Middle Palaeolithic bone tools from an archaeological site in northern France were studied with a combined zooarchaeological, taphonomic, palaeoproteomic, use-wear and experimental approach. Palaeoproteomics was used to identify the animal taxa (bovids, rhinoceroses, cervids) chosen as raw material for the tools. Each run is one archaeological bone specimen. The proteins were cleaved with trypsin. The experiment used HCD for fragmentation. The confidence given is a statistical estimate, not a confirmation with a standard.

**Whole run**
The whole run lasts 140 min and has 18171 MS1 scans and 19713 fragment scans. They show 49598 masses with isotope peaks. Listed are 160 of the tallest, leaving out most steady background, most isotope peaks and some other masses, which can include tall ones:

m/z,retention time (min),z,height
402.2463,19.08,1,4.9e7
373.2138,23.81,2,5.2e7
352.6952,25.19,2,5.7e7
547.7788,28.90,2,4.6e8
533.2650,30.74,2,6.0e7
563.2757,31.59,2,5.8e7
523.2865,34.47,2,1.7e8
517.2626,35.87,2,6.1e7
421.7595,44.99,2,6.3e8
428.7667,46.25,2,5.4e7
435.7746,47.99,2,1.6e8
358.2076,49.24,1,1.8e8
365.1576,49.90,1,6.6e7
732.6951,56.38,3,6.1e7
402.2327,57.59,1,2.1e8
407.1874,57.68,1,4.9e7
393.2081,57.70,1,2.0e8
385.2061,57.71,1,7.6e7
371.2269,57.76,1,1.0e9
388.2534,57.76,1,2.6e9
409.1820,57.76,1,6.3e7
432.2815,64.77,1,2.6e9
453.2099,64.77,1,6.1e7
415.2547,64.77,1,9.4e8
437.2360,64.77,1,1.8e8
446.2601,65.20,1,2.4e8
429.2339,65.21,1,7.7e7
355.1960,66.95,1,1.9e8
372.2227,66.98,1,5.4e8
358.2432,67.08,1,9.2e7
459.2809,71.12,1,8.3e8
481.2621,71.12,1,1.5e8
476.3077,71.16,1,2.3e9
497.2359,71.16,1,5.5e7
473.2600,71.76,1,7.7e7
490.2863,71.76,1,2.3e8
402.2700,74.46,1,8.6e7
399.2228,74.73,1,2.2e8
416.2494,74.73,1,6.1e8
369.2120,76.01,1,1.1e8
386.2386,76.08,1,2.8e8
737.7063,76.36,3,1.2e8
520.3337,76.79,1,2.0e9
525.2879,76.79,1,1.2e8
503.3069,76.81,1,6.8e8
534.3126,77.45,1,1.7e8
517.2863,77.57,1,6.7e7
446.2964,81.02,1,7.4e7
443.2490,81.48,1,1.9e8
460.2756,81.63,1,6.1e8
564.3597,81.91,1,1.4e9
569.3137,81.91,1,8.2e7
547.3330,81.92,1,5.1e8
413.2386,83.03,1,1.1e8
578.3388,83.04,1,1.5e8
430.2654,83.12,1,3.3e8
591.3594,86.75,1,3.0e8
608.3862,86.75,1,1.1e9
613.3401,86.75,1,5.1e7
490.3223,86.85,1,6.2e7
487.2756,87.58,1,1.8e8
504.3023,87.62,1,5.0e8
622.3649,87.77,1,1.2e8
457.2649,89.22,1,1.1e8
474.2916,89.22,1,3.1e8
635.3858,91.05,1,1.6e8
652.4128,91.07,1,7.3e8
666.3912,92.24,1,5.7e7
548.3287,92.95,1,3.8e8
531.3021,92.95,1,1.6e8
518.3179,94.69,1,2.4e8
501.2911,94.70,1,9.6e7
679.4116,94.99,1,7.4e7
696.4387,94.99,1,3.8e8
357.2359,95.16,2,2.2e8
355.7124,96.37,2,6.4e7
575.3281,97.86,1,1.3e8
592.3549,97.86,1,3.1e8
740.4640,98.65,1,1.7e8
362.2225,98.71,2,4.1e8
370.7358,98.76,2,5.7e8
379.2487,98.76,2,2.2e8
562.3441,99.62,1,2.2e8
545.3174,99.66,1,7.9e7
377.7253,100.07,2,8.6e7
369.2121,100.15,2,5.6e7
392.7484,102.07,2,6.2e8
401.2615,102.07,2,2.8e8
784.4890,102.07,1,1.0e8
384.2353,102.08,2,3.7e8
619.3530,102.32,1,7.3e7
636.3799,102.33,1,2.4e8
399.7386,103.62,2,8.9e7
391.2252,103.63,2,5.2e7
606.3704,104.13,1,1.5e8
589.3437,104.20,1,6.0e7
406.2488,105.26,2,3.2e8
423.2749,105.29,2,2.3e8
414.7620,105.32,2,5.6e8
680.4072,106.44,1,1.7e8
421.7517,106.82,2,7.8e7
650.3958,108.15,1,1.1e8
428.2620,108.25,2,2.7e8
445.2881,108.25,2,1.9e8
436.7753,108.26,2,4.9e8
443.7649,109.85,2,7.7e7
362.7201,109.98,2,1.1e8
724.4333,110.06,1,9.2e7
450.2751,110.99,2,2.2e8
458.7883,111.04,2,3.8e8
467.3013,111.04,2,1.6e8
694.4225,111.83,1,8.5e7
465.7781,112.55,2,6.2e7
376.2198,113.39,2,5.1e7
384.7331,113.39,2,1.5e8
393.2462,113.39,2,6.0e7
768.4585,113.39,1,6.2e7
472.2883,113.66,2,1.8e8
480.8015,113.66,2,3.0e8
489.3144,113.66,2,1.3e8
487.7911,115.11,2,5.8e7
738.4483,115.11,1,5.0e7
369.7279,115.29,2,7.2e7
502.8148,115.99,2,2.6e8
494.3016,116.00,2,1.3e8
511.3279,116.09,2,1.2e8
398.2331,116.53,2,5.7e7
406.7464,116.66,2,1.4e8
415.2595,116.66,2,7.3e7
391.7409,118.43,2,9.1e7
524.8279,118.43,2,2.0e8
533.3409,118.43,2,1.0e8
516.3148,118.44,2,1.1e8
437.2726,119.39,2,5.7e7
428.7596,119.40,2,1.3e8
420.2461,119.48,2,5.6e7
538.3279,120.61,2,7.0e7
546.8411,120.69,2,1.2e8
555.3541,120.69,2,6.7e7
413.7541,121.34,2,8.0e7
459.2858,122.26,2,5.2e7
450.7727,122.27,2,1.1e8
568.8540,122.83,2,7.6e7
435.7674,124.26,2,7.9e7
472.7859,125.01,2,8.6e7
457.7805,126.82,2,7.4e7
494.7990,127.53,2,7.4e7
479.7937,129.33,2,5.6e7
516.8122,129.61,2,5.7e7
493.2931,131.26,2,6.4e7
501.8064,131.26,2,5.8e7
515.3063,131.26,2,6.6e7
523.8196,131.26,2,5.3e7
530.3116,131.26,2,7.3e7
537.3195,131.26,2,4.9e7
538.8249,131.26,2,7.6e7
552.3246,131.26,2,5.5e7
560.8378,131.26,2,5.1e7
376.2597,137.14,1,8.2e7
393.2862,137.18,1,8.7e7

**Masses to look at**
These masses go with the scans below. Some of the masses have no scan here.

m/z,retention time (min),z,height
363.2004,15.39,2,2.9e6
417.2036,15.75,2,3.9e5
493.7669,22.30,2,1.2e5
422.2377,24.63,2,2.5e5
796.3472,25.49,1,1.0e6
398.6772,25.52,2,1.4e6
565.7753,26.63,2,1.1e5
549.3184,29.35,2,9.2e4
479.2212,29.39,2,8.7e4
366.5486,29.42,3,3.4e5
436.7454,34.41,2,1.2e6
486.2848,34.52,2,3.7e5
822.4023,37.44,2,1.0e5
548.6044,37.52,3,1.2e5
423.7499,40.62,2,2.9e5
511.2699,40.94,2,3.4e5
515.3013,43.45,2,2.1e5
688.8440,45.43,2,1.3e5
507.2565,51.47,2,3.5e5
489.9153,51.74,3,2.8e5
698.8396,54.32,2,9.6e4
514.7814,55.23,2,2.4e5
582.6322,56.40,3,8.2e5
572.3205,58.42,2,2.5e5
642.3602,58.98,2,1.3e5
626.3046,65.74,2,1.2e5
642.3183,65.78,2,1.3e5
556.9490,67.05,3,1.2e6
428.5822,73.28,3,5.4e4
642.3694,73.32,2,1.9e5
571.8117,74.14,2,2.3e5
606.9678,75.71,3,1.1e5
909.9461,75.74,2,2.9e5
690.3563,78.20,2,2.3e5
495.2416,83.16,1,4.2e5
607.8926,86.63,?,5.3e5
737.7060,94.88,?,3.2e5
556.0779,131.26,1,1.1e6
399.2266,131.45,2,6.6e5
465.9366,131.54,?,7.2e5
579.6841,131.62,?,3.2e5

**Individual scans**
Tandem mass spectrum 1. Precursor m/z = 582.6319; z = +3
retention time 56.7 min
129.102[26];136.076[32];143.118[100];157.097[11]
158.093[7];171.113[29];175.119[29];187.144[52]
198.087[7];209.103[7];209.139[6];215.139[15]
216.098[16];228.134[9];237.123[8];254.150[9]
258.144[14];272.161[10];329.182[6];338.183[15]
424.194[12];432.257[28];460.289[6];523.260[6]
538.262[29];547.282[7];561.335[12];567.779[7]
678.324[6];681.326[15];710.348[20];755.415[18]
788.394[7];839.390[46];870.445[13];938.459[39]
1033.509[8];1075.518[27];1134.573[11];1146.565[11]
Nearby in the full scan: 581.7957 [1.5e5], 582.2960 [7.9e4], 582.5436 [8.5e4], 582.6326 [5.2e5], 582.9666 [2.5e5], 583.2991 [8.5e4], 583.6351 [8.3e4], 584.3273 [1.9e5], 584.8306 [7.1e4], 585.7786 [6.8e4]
Ion assignments: 175.119 y1 +R; 432.257 y4 +SAV; 547.282 y5 +D; 710.348 y6 +Y; 839.390 y7 +E; 938.459 y8 +V; 1075.518 y9 +H; 538.262 y9^2+; 1146.565 y10 +A; 681.326 y12^2+ +NT; 788.394 y14^2+ +TI; 171.113 b2 +GI; 272.161 b3 +T; 158.093 y1-17; 254.150 b3-18; 143.118 a2; 187.144 int. IT-28; 198.087 int. NT-18; 209.103 int. AH; 215.139 int. IT; 216.098 int. NT; 228.134 int. IN; 258.144 int. SAV; 329.182 int. TIN; 424.194 int. NTAH; 136.076 immonium Y
Possible peptides:
* GITINTAHVEYDSAVR - 0.99
Probable second peptide in the scan: KYSQGNVSAVGVTYDGHTALTR/4 at m/z 581.80, with 460.289 y4; 561.335 y5; 678.324 b6; 755.415 y7; 870.445 y8; 1033.509 y9

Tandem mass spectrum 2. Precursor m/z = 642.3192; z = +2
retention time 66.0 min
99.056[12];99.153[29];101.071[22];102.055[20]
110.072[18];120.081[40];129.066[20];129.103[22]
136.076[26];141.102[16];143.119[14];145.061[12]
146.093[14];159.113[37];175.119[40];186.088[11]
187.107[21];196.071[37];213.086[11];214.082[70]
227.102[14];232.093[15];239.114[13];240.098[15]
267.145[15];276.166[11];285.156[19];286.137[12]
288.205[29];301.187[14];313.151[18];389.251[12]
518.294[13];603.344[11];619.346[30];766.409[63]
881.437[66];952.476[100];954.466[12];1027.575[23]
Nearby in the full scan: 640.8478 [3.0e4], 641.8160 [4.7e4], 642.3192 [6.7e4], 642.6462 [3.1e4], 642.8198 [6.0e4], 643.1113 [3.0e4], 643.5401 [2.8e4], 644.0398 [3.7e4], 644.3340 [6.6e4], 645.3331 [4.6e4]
Ion assignments: 175.119 y1 +R; 276.166 y2 +T; 389.251 y3 +I; 518.294 y4 +E; 619.346 y5 +T; 766.409 y6 +F; 881.437 y7 +D; 952.476 y8 +A; 145.061 b2 +GS; 232.093 b3 +S; 214.082 b3-18; 313.151 b4-18; 159.113 int. SV-28; 187.107 int. SV; 286.137 int. VAD; 102.055 immonium E; 120.081 immonium F
Possible peptides:
* GSSVADFTEITR via the M+1 peak - 0.99

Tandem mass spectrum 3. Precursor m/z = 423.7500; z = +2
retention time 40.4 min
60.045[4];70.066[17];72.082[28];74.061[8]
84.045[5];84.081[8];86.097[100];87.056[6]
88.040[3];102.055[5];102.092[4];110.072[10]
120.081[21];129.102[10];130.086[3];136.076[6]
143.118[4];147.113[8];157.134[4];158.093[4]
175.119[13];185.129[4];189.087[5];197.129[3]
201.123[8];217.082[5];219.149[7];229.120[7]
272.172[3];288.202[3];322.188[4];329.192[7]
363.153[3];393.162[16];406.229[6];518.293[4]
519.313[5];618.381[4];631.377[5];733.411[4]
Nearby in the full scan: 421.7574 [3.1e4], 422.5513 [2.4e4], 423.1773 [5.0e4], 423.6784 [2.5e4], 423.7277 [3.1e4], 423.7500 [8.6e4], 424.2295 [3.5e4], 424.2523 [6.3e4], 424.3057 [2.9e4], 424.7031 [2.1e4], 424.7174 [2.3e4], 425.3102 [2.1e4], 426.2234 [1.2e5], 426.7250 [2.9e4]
Ion assignments: 147.113 y1 +K; 406.229 y4 +GTT; 519.313 y5 +I; 618.381 y6 +V; 733.411 y7 +D; 229.120 b2 +ID; 129.102 y1-18; 130.086 y1-17; 201.123 a2; 72.082 immonium V; 74.061 immonium T; 84.081 immonium K-17; 86.097 immonium L/I; 88.040 immonium D
Possible peptides:
* IDVIGTTK - 0.99

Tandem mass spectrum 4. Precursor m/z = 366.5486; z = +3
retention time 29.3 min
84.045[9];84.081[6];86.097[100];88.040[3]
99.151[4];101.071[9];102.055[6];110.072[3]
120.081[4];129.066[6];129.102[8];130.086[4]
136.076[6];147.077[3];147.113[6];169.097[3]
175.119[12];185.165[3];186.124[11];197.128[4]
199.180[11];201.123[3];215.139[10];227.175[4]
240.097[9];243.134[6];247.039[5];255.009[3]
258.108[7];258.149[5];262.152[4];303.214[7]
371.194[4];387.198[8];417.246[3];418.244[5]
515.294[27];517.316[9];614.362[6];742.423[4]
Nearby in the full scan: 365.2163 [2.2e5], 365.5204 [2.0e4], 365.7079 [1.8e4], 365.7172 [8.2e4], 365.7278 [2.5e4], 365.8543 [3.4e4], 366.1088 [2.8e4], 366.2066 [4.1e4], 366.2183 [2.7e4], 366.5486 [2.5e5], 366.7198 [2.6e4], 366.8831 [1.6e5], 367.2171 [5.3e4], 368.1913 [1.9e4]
Ion assignments: 147.113 y1 +K; 303.214 y2 +R; 418.244 y3 +D; 515.294 y4 +P; 258.149 y4^2+; 614.362 y5 +V; 742.423 y6 +Q; 227.175 b2 +IL; 129.102 y1-18; 130.086 y1-17; 199.180 a2; 197.128 int. VP; 215.139 int. LE-28; 240.097 int. EQ-18; 243.134 int. LE; 258.108 int. EQ; 371.194 int. LEQ; 84.045 immonium E-18; 84.081 immonium K-17; 86.097 immonium L/I; 88.040 immonium D; 101.071 immonium Q; 102.055 immonium E
Possible peptides:
* ILEQVPDRK - 0.99

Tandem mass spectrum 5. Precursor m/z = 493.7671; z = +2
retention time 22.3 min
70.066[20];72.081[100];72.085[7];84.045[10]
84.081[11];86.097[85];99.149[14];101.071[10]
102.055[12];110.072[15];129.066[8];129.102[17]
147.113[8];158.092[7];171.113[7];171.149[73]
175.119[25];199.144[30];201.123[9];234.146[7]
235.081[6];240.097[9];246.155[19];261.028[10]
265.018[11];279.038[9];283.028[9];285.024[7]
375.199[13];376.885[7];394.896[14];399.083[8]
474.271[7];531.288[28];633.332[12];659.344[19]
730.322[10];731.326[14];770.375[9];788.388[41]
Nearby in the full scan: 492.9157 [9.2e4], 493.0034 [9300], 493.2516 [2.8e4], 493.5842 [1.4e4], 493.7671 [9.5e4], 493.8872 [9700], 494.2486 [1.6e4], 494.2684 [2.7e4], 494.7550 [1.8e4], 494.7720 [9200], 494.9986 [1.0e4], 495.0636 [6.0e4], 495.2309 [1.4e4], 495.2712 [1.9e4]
Ion assignments: 175.119 y1 +R; 246.155 y2 +A; 375.199 y3 +E; 474.271 y4 +V; 531.288 y5 +G; 659.344 y6 +Q; 788.388 y7 +E; 199.144 b2 +VV; 158.092 y1-17; 770.375 y7-18; 171.149 a2; 72.081 immonium V; 84.045 immonium E-18; 101.071 immonium Q; 102.055 immonium E
Possible peptides:
* VVEQGVEAR - 0.99

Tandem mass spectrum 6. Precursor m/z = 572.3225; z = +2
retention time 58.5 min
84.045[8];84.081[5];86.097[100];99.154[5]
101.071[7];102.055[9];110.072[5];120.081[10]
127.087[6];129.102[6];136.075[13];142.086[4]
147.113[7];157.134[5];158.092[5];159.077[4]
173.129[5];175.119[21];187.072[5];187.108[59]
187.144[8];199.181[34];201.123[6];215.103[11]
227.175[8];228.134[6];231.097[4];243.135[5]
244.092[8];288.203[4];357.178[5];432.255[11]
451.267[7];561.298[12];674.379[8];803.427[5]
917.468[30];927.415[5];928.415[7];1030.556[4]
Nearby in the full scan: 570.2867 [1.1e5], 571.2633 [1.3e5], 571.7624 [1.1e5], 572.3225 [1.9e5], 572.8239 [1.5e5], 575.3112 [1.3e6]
Ion assignments: 175.119 y1 +R; 432.255 y4 +GIS; 561.298 y5 +E; 674.379 y6 +I; 803.427 y7 +E; 917.468 y8 +N; 1030.556 y9 +I; 227.175 b2 +II; 158.092 y1-17; 199.181 a2; 159.077 int. EG-28; 173.129 int. IS-28; 187.072 int. EG; 201.123 int. IS; 228.134 int. IN; 243.135 int. EI; 244.092 int. NE; 357.178 int. INE; 84.045 immonium E-18; 86.097 immonium L/I; 102.055 immonium E
Possible peptides:
* IINEIEGISR - 0.98

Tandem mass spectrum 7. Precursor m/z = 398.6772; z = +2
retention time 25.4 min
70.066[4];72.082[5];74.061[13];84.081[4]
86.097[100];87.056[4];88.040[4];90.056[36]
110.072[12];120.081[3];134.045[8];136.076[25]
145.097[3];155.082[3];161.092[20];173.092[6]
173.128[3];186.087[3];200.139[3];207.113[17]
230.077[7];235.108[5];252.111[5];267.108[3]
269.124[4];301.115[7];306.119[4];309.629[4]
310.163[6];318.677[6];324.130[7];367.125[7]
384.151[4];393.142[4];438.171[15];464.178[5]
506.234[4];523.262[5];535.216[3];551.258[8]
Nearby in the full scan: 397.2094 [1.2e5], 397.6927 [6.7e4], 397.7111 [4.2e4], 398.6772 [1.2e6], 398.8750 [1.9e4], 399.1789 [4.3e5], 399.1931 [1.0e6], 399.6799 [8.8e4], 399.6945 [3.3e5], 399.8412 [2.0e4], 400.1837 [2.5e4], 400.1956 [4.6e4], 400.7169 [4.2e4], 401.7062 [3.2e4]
Ion assignments: 90.056 y1 +A; 161.092 y2 +A; 235.108 b2 +AY; 464.178 b4 +DN; 535.216 b5 +A; 207.113 a2; 301.115 int. DNA; 393.142 int. YDN; 74.061 immonium T; 87.056 immonium N; 88.040 immonium D; 136.076 immonium Y
Possible peptides:
* AYDNATAA - 0.98

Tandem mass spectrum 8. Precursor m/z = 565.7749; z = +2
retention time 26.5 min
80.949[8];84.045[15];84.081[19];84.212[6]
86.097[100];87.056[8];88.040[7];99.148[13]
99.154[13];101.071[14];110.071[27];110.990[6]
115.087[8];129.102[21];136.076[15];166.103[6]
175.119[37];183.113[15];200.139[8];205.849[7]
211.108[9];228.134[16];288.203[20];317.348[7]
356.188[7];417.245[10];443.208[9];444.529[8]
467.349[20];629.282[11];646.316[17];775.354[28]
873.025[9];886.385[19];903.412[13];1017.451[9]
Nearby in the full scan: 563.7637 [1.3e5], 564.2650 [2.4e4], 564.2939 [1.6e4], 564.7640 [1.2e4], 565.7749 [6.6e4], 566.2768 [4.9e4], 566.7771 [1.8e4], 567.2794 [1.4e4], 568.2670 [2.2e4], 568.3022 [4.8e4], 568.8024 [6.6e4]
Ion assignments: 175.119 y1 +R; 288.203 y2 +L; 417.245 y3 +E; 646.316 y5 +ND; 775.354 y6 +E; 903.412 y7 +Q; 1017.451 y8 +N; 228.134 b2 +LN; 356.188 b3 +Q; 629.282 y5-17; 886.385 y7-17; 443.208 y7-18^2+; 211.108 b2-17; 200.139 a2; 84.045 immonium E-18; 86.097 immonium L/I; 87.056 immonium N; 88.040 immonium D; 101.071 immonium Q
Possible peptides:
* LNQENDELR - 0.99

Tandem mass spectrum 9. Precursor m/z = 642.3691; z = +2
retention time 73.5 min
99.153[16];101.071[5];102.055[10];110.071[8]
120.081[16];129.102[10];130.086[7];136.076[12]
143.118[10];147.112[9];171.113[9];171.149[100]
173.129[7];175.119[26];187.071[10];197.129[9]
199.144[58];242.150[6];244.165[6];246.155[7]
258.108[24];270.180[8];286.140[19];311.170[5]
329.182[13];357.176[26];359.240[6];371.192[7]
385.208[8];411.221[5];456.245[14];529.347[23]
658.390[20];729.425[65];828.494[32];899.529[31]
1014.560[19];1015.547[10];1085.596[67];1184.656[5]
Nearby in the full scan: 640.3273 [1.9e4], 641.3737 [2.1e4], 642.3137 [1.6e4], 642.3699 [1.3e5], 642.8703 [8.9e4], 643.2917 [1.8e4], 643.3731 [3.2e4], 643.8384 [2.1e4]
Ion assignments: 175.119 y1 +R; 246.155 y2 +A; 359.240 y3 +I; 529.347 y5 +GL; 658.390 y6 +E; 729.425 y7 +A; 828.494 y8 +V; 899.529 y9 +A; 1014.560 y10 +D; 1085.596 y11 +A; 1184.656 y12 +V; 199.144 b2 +VV; 270.180 b3 +A; 385.208 b4 +D; 456.245 b5 +A; 171.149 a2; 143.118 int. VA-28; 171.113 int. VA; 187.071 int. AD; 242.150 int. AVA; 258.108 int. ADA; 286.140 int. VAD; 357.176 int. VADA; 371.192 int. AVAE; 102.055 immonium E
Possible peptides:
* VVADAVAEGLIAR - 0.99

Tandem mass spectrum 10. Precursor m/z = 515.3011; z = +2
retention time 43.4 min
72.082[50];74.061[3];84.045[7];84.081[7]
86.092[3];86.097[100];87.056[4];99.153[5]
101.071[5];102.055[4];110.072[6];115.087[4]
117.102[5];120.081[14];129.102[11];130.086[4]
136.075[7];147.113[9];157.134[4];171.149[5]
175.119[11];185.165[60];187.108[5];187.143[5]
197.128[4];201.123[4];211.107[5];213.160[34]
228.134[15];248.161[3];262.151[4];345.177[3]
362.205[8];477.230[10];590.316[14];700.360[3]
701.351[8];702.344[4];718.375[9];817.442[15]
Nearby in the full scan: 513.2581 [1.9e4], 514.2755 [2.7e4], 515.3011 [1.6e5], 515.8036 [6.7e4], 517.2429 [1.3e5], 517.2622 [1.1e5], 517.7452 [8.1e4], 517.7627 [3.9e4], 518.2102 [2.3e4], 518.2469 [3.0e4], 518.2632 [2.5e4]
Ion assignments: 147.113 y1 +K; 248.161 y2 +T; 362.205 y3 +N; 477.230 y4 +D; 590.316 y5 +I; 718.375 y6 +Q; 817.442 y7 +V; 213.160 b2 +IV; 129.102 y1-18; 130.086 y1-17; 345.177 y3-17; 700.360 y6-18; 701.351 y6-17; 185.165 a2; 228.134 int. VQ; 72.082 immonium V; 74.061 immonium T; 84.045 immonium Q-17; 84.081 immonium K-17; 86.097 immonium L/I; 87.056 immonium N; 101.071 immonium Q
Possible peptides:
* IVVQIDNTK - 0.99

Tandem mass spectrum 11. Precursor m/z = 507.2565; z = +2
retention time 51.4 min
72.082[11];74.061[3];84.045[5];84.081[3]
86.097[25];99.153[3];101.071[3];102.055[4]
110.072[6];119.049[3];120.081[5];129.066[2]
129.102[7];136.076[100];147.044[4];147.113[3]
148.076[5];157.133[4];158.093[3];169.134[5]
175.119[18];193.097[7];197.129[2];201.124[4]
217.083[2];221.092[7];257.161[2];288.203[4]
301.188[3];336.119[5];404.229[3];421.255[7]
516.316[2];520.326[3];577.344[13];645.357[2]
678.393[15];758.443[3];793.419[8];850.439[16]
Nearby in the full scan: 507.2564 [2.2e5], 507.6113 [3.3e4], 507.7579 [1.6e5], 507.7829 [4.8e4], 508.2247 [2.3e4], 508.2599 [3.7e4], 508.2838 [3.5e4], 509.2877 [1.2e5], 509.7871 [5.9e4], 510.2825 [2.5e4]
Ion assignments: 175.119 y1 +R; 421.255 y3 +FV; 520.326 y4 +V; 577.344 y5 +G; 678.393 y6 +T; 793.419 y7 +D; 850.439 y8 +G; 221.092 b2 +YG; 336.119 b3 +D; 158.093 y1-17; 257.161 y2-17; 404.229 y3-17; 193.097 a2; 217.083 int. DT; 72.082 immonium V; 74.061 immonium T; 120.081 immonium F; 136.076 immonium Y
Possible peptides:
* YGDTGVFVR - 0.99

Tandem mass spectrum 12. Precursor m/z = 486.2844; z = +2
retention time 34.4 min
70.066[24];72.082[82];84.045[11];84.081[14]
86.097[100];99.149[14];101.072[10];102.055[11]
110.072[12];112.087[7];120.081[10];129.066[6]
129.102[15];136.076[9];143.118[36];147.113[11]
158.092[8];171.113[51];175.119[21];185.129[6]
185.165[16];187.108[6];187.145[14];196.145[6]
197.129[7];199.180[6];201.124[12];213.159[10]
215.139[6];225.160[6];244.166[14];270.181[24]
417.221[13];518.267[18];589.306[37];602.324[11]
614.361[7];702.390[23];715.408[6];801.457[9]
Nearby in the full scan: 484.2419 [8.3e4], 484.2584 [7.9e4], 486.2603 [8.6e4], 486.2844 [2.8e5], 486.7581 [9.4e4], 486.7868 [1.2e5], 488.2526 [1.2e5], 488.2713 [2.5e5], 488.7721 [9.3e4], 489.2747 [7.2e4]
Ion assignments: 175.119 y1 +R; 417.221 y5; 518.267 y6 +T; 589.306 y7 +A; 702.390 y8 +L; 801.457 y9 +V; 171.113 b2 +AV; 270.181 b3 +V; 158.092 y1-17; 143.118 a2; 101.072 int. GA-28; 129.066 int. GA; 185.129 int. LA; 185.165 int. VL-28; 213.159 int. VL; 72.082 immonium V; 86.097 immonium L/I; 112.087 immonium R-17
Possible peptides:
* AVVLATGGAGR - 0.99

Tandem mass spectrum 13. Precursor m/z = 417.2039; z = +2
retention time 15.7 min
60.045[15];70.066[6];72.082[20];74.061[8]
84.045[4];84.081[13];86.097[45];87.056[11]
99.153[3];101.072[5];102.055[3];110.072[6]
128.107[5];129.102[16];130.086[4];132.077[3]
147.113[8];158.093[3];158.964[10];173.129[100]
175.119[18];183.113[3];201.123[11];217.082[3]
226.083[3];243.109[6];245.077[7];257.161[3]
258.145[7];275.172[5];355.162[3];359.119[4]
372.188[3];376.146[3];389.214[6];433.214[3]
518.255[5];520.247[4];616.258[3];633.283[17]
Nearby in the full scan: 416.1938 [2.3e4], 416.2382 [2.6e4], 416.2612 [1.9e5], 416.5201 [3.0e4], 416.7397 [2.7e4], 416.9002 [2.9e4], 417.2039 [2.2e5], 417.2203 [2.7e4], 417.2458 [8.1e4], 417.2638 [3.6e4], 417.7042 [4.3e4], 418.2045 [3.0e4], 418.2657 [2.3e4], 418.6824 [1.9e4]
Ion assignments: 147.113 y1 +K; 275.172 y2 +Q; 389.214 y3 +N; 518.255 y4 +E; 633.283 y5 +D; 201.123 b2 +SL; 129.102 y1-18; 130.086 y1-17; 257.161 y2-18; 258.145 y2-17; 372.188 y3-17; 616.258 y5-17; 183.113 b2-18; 60.045 a1; 173.129 a2; 217.082 int. DE-28; 243.109 int. NQ; 245.077 int. DE; 359.119 int. DEN; 84.045 immonium E-18; 84.081 immonium K-17; 86.097 immonium L/I; 87.056 immonium N; 101.072 immonium Q; 102.055 immonium E
Possible peptides:
* SLDENQK - 0.90
* SLDGEGQK - 0.05
Another sequence also explains some of the peaks.

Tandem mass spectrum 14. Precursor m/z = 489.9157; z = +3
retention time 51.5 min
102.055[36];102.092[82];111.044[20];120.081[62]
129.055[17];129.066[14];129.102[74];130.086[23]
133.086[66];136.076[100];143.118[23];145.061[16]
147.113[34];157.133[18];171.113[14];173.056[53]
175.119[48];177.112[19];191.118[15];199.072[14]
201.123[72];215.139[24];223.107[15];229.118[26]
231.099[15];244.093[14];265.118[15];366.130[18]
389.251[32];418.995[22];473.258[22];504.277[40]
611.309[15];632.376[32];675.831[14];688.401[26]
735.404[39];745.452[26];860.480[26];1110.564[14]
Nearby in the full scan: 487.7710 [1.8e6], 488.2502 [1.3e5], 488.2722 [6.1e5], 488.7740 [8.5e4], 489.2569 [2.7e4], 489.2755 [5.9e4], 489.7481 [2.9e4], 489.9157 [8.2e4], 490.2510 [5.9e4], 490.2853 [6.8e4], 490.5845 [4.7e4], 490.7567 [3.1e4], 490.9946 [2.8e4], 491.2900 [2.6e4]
Ion assignments: 175.119 y1 +R; 389.251 y3 +TL; 504.277 y4 +D; 632.376 y5 +K; 745.452 y6 +L; 860.480 y7 +D; 1110.564 y9 +SY; 229.118 b2 +VE; 611.309 y10-18^2+; 675.831 y11-18^2+; 201.123 a2; 366.130 int. SYD; 102.055 immonium E; 136.076 immonium Y
Possible peptides:
* VEESYDLKDTLR - 0.99

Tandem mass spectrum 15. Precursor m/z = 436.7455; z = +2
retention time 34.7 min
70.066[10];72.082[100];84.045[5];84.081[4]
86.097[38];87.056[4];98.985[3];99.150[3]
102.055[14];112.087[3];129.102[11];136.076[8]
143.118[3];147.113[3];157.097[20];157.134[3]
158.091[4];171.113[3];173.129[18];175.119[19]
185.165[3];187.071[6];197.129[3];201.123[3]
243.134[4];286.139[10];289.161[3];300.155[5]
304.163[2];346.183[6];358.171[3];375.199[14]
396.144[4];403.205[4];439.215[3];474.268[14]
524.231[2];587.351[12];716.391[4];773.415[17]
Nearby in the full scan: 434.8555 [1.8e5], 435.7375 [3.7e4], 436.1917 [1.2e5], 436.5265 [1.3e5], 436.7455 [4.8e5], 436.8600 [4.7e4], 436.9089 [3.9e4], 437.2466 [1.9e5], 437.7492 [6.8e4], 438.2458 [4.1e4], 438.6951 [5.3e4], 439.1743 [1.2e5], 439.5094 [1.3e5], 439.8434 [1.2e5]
Ion assignments: 175.119 y1 +R; 304.163 y2 +E; 375.199 y3 +A; 474.268 y4 +V; 587.351 y5 +L; 716.391 y6 +E; 773.415 y7 +G; 157.097 b2 +VG; 286.139 b3 +E; 158.091 y1-17; 358.171 y3-17; 129.102 a2; 143.118 int. VA-28; 171.113 int. VA; 187.071 int. GE; 243.134 int. EL; 300.155 int. GEL; 72.082 immonium V; 84.045 immonium E-18; 86.097 immonium L/I; 102.055 immonium E; 112.087 immonium R-17
Possible peptides:
* VGELVAER - 0.99

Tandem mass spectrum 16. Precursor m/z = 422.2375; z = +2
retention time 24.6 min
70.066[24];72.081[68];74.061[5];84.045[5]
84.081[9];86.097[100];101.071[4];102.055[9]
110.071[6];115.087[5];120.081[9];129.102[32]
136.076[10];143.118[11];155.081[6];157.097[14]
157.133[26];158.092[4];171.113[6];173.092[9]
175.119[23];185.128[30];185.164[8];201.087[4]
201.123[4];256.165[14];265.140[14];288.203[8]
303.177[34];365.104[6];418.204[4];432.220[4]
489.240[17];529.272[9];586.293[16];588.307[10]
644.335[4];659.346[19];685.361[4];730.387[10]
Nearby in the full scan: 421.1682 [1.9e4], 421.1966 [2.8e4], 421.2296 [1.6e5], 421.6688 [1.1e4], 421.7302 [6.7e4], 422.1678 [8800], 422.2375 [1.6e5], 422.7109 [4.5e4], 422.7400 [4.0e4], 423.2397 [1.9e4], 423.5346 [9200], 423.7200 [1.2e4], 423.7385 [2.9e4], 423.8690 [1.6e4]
Ion assignments: 175.119 y1 +R; 303.177 y3 +GA; 418.204 y4 +D; 489.240 y5 +A; 588.307 y6 +V; 659.346 y7 +A; 730.387 y8 +A; 185.128 b2 +IA; 256.165 b3 +A; 158.092 y1-17; 157.133 a2; 143.118 int. AV-28; 171.113 int. AV; 72.081 immonium V; 86.097 immonium L/I
Possible peptides:
* IAAVADGAR - 0.99

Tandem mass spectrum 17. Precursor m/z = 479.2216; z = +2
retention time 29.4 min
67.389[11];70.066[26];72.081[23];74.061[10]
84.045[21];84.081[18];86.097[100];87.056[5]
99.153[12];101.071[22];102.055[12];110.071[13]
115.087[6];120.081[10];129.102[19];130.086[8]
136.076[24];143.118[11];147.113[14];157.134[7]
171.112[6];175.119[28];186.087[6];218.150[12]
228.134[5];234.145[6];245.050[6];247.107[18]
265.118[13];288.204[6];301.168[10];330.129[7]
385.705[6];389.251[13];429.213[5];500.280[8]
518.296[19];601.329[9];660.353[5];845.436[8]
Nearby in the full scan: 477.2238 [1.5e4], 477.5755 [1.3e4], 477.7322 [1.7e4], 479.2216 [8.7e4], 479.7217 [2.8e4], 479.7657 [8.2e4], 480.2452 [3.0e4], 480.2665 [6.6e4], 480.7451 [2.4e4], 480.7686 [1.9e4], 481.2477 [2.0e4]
Ion assignments: 147.113 y1 +K; 389.251 y3 +NK; 518.296 y4 +E; 129.102 y1-18; 130.086 y1-17; 500.280 y4-18; 601.329 y5-64; 102.055 a1; 265.118 a2; 84.045 immonium E-18; 84.081 immonium K-17; 87.056 immonium N; 136.076 immonium Y
Possible peptides:
* EYM[Oxidation]ENKK - 0.65
* EYM[Oxidation]ETLR - 0.05
Another sequence also explains some of the peaks.

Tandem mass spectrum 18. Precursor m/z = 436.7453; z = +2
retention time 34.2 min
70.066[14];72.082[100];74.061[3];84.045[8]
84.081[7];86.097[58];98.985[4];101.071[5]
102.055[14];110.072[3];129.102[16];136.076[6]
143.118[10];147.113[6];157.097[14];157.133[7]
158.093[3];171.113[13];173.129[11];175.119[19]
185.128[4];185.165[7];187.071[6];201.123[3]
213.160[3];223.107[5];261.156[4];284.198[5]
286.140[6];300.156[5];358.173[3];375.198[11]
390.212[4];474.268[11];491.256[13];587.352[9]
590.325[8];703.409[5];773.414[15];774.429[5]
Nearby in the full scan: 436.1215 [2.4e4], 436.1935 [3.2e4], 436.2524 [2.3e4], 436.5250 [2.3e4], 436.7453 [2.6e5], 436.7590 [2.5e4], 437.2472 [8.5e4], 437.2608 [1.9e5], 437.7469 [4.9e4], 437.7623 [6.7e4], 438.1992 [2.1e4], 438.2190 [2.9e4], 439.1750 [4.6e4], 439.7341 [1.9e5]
The same precursor as scan 15. Shared peaks include that scan's b2, b3, y1, y3, y4, y5 and y7.
Ion assignments: 175.119 y1 +R; 375.198 y3 +AE; 474.268 y4 +V; 587.352 y5 +L; 773.414 y7 +GE; 157.097 b2 +VG; 286.140 b3 +E; 158.093 y1-17; 358.173 y3-17; 129.102 a2; 143.118 int. VA-28; 171.113 int. VA; 185.165 int. LV-28; 187.071 int. GE; 213.160 int. LV; 284.198 int. LVA; 300.156 int. GEL; 72.082 immonium V; 84.045 immonium E-18; 86.097 immonium L/I; 102.055 immonium E
Possible peptides:
* VGELVAER - 0.99

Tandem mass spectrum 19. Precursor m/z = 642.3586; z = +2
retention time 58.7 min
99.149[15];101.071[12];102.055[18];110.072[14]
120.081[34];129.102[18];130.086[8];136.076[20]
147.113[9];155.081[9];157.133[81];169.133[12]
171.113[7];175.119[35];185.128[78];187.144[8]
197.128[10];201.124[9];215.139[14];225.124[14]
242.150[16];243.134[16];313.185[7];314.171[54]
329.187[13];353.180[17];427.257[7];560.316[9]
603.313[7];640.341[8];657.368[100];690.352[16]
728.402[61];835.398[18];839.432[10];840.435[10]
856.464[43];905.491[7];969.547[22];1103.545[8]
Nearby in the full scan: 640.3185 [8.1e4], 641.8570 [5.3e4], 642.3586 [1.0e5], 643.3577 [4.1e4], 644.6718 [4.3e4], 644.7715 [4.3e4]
Ion assignments: 175.119 y1 +R; 560.316 y5; 657.368 y6 +P; 329.187 y6^2+; 728.402 y7 +A; 856.464 y8 +Q; 969.547 y9 +L; 185.128 b2 +AL; 314.171 b3 +E; 427.257 b4 +L; 640.341 y6-17; 839.432 y8-17; 157.133 a2; 155.081 int. PG; 201.124 int. VT; 215.139 int. LE-28; 225.124 int. LE-18; 242.150 int. LQ; 243.134 int. LE; 313.185 int. LQA; 101.071 immonium Q; 102.055 immonium E; 840.435 y8-17 M+1
Possible peptides:
* ALELQAPGVTQR via the M+1 peak - 0.99

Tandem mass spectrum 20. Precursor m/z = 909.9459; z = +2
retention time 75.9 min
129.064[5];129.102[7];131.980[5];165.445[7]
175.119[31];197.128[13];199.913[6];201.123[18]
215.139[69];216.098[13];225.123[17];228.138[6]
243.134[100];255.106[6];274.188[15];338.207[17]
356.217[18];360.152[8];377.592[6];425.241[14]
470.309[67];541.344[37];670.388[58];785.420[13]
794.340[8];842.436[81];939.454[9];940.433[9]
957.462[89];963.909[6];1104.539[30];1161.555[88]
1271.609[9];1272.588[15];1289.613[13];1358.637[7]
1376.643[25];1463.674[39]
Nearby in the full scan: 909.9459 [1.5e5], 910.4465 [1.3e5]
Ion assignments: 175.119 y1 +R; 274.188 y2 +V; 470.309 y4 +PV; 541.344 y5 +A; 670.388 y6 +E; 785.420 y7 +D; 842.436 y8 +G; 957.462 y9 +D; 1104.539 y10 +F; 1161.555 y11 +G; 1289.613 y12 +Q; 1376.643 y13 +S; 1463.674 y14 +S; 243.134 b2 +EL; 356.217 b3 +L; 939.454 y9-18; 940.433 y9-17; 1271.609 y12-18; 1272.588 y12-17; 1358.637 y13-18; 225.123 b2-18; 338.207 b3-18; 425.241 b4-18; 215.139 a2; 197.128 int. PV; 201.123 int. LS; 216.098 int. SQ; 360.152 int. SSQG
Possible peptides:
* ELLSSQGFDGDEAPVVR - 0.99

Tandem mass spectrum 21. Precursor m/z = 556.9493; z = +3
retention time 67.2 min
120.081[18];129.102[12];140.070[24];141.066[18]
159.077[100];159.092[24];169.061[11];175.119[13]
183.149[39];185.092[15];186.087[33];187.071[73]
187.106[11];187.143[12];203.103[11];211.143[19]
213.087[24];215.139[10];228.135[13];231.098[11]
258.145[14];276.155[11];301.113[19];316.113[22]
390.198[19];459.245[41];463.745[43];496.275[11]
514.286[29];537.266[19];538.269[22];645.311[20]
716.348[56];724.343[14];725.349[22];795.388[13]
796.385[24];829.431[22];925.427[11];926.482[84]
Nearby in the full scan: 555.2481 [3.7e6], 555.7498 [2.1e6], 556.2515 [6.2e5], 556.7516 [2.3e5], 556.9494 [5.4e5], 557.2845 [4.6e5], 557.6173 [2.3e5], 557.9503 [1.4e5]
Ion assignments: 175.119 y1 +R; 459.245 y3 +HF; 645.311 y5 +AD; 716.348 y6 +A; 829.431 y7 +L; 926.482 y8 +P; 463.745 y8^2+; 231.098 b2 +ET; 213.087 b2-18; 725.349 b7-18; 203.103 a2; 301.113 int. NAD; 120.081 immonium F
Possible peptides:
* ETLNADVPLAADHFR - 0.99

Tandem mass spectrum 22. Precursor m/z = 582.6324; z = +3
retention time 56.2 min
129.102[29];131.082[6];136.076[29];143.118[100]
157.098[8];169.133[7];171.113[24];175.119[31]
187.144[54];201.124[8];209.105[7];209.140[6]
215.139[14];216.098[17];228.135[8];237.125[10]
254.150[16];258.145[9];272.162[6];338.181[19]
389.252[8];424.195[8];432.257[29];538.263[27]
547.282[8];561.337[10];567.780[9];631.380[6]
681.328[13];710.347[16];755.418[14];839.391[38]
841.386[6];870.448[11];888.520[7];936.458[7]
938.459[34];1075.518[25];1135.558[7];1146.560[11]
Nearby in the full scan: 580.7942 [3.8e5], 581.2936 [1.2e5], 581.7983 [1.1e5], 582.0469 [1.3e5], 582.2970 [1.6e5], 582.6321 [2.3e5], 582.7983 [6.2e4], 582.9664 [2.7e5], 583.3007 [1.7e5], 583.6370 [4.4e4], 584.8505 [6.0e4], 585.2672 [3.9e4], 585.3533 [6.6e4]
Same precursor as scan 1. Shared peaks include scan 1's y5, y6, y7, y8, y9, y9^2+, y10 and y12^2+.
Ion assignments: 175.119 y1 +R; 432.257 y4 +SAV; 547.282 y5 +D; 710.347 y6 +Y; 839.391 y7 +E; 938.459 y8 +V; 1075.518 y9 +H; 538.263 y9^2+; 1146.560 y10 +A; 681.328 y12^2+ +NT; 171.113 b2 +GI; 272.162 b3 +T; 254.150 b3-18; 143.118 a2; 187.144 int. IT-28; 209.105 int. AH; 215.139 int. IT; 216.098 int. NT; 228.135 int. IN; 258.145 int. SAV; 424.195 int. NTAH; 136.076 immonium Y
Possible peptides:
* GITINTAHVEYDSAVR - 0.99
Probable second peptide in the scan: KYSQGNVSAVGVTYDGHTALTR/4 at m/z 581.80, with 389.252 y3; 561.337 y5; 755.418 y7; 870.448 y8

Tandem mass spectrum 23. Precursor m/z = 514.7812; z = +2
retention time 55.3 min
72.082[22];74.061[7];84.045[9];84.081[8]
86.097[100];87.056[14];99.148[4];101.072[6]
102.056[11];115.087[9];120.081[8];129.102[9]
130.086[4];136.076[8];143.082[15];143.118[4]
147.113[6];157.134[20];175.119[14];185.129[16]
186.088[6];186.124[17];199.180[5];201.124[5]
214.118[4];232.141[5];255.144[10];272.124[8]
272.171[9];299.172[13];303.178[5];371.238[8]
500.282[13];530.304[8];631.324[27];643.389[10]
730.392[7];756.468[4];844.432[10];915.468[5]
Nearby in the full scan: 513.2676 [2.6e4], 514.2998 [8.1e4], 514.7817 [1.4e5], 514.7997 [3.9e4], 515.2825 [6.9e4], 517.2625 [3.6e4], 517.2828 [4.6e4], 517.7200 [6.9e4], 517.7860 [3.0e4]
Ion assignments: 175.119 y1 +R; 272.171 y2 +P; 371.238 y3 +V; 500.282 y4 +E; 631.324 y5 +M; 730.392 y6 +V; 844.432 y7 +N; 915.468 y8 +A; 185.129 b2 +LA; 299.172 b3 +N; 255.144 y2-17; 157.134 a2; 186.088 int. AN; 186.124 int. NV-28; 214.118 int. NV; 72.082 immonium V; 84.045 immonium E-18; 86.097 immonium L/I; 87.056 immonium N; 102.056 immonium E
Possible peptides:
* LANVMEVPR - 0.99

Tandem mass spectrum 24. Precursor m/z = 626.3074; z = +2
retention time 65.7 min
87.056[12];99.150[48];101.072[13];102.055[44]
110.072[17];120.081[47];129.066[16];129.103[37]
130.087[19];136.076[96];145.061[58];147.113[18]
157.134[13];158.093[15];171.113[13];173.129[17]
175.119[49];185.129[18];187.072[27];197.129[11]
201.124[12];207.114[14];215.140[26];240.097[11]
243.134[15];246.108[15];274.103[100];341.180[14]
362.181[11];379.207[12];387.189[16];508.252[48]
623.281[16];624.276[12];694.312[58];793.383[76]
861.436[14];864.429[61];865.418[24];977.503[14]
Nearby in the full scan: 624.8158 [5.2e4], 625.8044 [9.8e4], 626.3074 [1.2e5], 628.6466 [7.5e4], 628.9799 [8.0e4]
Ion assignments: 175.119 y1 +R; 379.207 y3 +FG; 793.383 y7; 864.429 y8 +A; 977.503 y9 +L; 145.061 b2 +SG; 274.103 b3 +E; 387.189 b4 +L; 158.093 y1-17; 362.181 y3-17; 246.108 a3; 157.134 int. LA-28; 185.129 int. LA; 187.072 int. GE; 215.140 int. EL-28; 243.134 int. EL; 102.055 immonium E; 120.081 immonium F
Possible peptides:
* SGELAIADDFGR via the M+1 peak - 0.99

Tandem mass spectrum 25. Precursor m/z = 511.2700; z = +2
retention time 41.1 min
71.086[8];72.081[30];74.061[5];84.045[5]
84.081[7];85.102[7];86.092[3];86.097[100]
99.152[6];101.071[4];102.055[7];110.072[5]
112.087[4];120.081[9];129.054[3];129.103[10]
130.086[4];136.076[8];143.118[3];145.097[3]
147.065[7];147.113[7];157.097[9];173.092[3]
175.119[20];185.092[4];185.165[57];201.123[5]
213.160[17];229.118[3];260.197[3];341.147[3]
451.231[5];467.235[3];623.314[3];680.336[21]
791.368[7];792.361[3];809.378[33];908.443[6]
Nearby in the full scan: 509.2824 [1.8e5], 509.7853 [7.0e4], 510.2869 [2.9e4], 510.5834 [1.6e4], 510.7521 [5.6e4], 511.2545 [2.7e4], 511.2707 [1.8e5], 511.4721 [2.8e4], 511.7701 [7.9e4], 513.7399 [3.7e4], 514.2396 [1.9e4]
Ion assignments: 175.119 y1 +R; 451.231 y3 +FE; 623.314 y5 +AT; 680.336 y6 +G; 809.378 y7 +E; 908.443 y8 +V; 213.160 b2 +IV; 791.368 y7-18; 185.165 a2; 145.097 int. AT-28; 173.092 int. AT; 201.123 int. VE-28; 229.118 int. VE; 72.081 immonium V; 74.061 immonium T; 84.045 immonium E-18; 86.097 immonium L/I; 102.055 immonium E; 112.087 immonium R-17; 120.081 immonium F
Possible peptides:
* IVEGATFER - 0.99

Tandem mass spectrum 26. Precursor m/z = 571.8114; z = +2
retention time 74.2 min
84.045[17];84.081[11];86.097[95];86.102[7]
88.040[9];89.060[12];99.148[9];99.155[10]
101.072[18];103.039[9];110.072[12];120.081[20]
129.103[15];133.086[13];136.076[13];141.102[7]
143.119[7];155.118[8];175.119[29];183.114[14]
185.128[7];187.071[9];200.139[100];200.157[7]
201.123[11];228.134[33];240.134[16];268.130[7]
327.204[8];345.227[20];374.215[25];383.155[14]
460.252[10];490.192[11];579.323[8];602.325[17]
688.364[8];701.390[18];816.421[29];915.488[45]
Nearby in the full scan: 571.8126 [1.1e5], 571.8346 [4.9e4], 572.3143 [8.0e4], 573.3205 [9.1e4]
Ion assignments: 175.119 y1 +R; 374.215 y3 +AQ; 602.325 y5 +LD; 701.390 y6 +V; 816.421 y7 +D; 915.488 y8 +V; 228.134 b2 +NI; 327.204 b3 +V; 200.139 a2; 187.071 int. DA; 84.045 immonium Q-17; 86.097 immonium L/I; 88.040 immonium D; 101.072 immonium Q
Possible peptides:
* NIVDVLDAQR - 0.99

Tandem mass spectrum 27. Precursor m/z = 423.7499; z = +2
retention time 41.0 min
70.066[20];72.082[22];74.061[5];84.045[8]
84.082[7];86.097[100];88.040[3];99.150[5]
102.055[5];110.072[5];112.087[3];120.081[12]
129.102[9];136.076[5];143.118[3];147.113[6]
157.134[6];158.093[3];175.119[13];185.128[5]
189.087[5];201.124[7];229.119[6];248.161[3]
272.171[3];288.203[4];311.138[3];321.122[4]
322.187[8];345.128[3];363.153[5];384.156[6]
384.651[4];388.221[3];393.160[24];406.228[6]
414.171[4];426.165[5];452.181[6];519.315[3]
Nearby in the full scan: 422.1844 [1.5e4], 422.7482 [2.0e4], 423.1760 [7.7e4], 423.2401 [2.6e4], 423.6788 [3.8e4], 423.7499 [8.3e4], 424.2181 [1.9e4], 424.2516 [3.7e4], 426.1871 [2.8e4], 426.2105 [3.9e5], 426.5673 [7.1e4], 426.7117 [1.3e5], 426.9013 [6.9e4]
The same precursor as scan 3. Recurring here: that scan's b2, y1, y4 and y5.
Ion assignments: 147.113 y1 +K; 248.161 y2 +T; 406.228 y4 +GT; 519.315 y5 +I; 229.119 b2 +ID; 129.102 y1-18; 388.221 y4-18; 201.124 a2; 72.082 immonium V; 74.061 immonium T; 84.082 immonium K-17; 86.097 immonium L/I; 88.040 immonium D
Possible peptides:
* IDVIGTTK - 0.99

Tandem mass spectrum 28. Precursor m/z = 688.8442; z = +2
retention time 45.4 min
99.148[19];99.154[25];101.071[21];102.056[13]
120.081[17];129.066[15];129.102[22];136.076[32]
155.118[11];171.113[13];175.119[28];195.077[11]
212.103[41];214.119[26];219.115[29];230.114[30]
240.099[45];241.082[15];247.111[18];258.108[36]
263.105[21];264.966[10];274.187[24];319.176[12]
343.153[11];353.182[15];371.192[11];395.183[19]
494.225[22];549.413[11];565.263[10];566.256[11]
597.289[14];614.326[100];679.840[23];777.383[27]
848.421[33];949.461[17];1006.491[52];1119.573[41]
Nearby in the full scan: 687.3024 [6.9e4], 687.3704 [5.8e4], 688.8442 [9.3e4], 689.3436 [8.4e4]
Ion assignments: 175.119 y1 +R; 274.187 y2 +V; 614.326 y6; 777.383 y7 +Y; 848.421 y8 +A; 949.461 y9 +T; 1006.491 y10 +G; 1119.573 y11 +I; 258.108 b2 +QE; 371.192 b3 +I; 597.289 y6-17; 240.099 b2-18; 241.082 b2-17; 353.182 b3-18; 101.071 a1; 230.114 a2; 679.840 precursor-18^2+; 171.113 int. IG; 212.103 int. PGG; 102.056 immonium E; 136.076 immonium Y
Possible peptides:
* QEIGTAYPGGEVR - 0.99

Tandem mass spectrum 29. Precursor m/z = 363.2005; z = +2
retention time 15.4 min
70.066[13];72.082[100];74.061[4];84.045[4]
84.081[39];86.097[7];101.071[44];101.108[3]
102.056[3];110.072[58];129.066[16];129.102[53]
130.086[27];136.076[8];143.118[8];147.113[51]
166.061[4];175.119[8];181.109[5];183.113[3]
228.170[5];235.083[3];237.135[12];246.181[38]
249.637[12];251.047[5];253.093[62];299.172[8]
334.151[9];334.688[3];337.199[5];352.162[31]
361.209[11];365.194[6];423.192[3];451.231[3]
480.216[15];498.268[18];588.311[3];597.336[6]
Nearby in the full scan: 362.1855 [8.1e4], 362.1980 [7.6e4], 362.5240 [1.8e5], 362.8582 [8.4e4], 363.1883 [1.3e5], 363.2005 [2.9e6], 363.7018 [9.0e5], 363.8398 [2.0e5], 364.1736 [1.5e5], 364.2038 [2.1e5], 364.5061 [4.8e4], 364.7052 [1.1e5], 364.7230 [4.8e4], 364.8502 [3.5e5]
Ion assignments: 147.113 y1 +K; 246.181 y2 +V; 361.209 y3 +D; 498.268 y4 +H; 249.637 y4^2+; 597.336 y5 +V; 299.172 y5^2+; 334.688 y6^2+ +A; 129.066 b2 +GA; 365.194 b4 +VH; 480.216 b5 +D; 129.102 y1-18; 130.086 y1-17; 228.170 y2-18; 101.071 a2; 337.199 a4; 237.135 int. VH; 253.093 int. HD; 352.162 int. VHD; 451.231 int. VHDV; 72.082 immonium V; 84.081 immonium K-17; 101.108 immonium K; 110.072 immonium H
Possible peptides:
* GAVHDVK - 0.99

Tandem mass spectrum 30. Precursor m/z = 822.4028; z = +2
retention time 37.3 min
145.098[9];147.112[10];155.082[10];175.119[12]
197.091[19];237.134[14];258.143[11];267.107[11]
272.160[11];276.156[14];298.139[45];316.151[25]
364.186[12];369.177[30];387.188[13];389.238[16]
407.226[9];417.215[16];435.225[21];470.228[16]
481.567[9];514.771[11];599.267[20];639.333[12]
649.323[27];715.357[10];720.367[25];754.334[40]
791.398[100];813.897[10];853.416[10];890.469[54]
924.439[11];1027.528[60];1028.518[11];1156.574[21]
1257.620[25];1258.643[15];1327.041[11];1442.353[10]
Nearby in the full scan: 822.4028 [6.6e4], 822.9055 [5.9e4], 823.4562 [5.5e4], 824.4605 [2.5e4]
Ion assignments: 175.119 y1 +R; 649.323 y7; 720.367 y8 +A; 791.398 y9 +A; 890.469 y10 +V; 1027.528 y11 +H; 1156.574 y12 +E; 1257.620 y13 +T; 715.357 y15^2+ +TA; 316.151 b3 +[Acetyl]-TAT; 387.188 b4 +A; 754.334 b7 +TEH; 853.416 b8 +V; 924.439 b9 +A; 197.091 b2-18; 298.139 b3-18; 369.177 b4-18; 470.228 b5-18; 599.267 b6-18; 813.897 precursor-17^2+; 237.134 int. HV; 267.107 int. EH
Possible peptides:
* [Acetyl]-TATATEHVAATSGATGR - 0.99

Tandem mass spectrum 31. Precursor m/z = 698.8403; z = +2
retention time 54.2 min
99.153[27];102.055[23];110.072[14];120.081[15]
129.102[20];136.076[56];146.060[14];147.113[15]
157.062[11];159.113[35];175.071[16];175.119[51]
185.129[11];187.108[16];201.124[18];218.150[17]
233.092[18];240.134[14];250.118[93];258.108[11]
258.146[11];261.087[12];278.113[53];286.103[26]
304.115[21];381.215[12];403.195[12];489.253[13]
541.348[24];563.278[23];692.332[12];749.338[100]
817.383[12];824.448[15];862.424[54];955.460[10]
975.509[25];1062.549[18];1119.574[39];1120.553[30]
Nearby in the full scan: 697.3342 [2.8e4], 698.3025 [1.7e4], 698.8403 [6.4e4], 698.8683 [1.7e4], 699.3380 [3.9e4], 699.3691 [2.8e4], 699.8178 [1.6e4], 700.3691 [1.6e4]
Ion assignments: 175.119 y1 +R; 563.278 y5; 749.338 y7 +GE; 862.424 y8 +I; 975.509 y9 +L; 1062.549 y10 +S; 1119.574 y11 +G; 278.113 b2 +NY; 261.087 b2-17; 250.118 a2; 201.124 int. SL; 240.134 int. GSL-18; 258.146 int. GSL; 102.055 immonium E; 136.076 immonium Y
Possible peptides:
* NYGSLIGESTAER - 0.99

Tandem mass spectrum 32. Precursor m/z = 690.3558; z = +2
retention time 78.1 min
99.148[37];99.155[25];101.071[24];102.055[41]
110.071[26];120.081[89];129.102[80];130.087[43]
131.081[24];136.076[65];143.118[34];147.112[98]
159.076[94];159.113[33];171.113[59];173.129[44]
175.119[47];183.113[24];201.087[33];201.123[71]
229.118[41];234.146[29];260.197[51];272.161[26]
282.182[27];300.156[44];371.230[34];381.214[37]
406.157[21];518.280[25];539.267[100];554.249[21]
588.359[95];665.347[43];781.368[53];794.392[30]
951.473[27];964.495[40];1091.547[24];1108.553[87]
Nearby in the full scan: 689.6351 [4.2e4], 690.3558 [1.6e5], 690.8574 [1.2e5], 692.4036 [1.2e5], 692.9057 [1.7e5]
Ion assignments: 147.112 y1 +K; 260.197 y2 +I; 518.280 y4 +EE; 665.347 y5 +F; 794.392 y6 +E; 964.495 y8 +GL; 1108.553 y10 +GS; 159.076 b2 +TG; 272.161 b3 +L; 129.102 y1-18; 130.087 y1-17; 371.230 y3-18; 131.081 a2; 300.156 int. GLE; 102.055 immonium E; 120.081 immonium F
Possible peptides:
* TGLGSGLEFEEIK - 0.99

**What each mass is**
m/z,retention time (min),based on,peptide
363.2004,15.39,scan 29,GAVHDVK
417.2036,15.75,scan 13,SLDENQK
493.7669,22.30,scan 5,VVEQGVEAR
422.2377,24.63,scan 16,IAAVADGAR
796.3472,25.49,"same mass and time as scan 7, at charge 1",AYDNATAA
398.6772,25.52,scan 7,AYDNATAA
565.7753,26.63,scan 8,LNQENDELR
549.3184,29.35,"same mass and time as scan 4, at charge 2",ILEQVPDRK
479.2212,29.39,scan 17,EYM[Oxidation]ENKK (uncertain)
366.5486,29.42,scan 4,ILEQVPDRK
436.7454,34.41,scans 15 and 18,VGELVAER
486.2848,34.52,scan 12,AVVLATGGAGR
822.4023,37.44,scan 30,[Acetyl]-TATATEHVAATSGATGR
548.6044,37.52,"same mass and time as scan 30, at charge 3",[Acetyl]-TATATEHVAATSGATGR
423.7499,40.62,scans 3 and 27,IDVIGTTK
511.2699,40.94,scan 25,IVEGATFER
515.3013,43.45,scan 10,IVVQIDNTK
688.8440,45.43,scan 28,QEIGTAYPGGEVR
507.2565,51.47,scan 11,YGDTGVFVR
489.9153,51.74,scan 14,VEESYDLKDTLR
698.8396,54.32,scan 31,NYGSLIGESTAER
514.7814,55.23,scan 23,LANVMEVPR
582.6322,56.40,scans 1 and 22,GITINTAHVEYDSAVR
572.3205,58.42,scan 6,IINEIEGISR
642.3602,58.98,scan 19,ALELQAPGVTQR via the M+1 peak
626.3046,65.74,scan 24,SGELAIADDFGR via the M+1 peak
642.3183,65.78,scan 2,GSSVADFTEITR via the M+1 peak
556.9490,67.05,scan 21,ETLNADVPLAADHFR
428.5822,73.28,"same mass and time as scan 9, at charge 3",VVADAVAEGLIAR
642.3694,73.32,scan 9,VVADAVAEGLIAR
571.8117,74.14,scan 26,NIVDVLDAQR
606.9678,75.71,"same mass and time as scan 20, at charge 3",ELLSSQGFDGDEAPVVR
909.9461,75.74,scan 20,ELLSSQGFDGDEAPVVR
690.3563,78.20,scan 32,TGLGSGLEFEEIK
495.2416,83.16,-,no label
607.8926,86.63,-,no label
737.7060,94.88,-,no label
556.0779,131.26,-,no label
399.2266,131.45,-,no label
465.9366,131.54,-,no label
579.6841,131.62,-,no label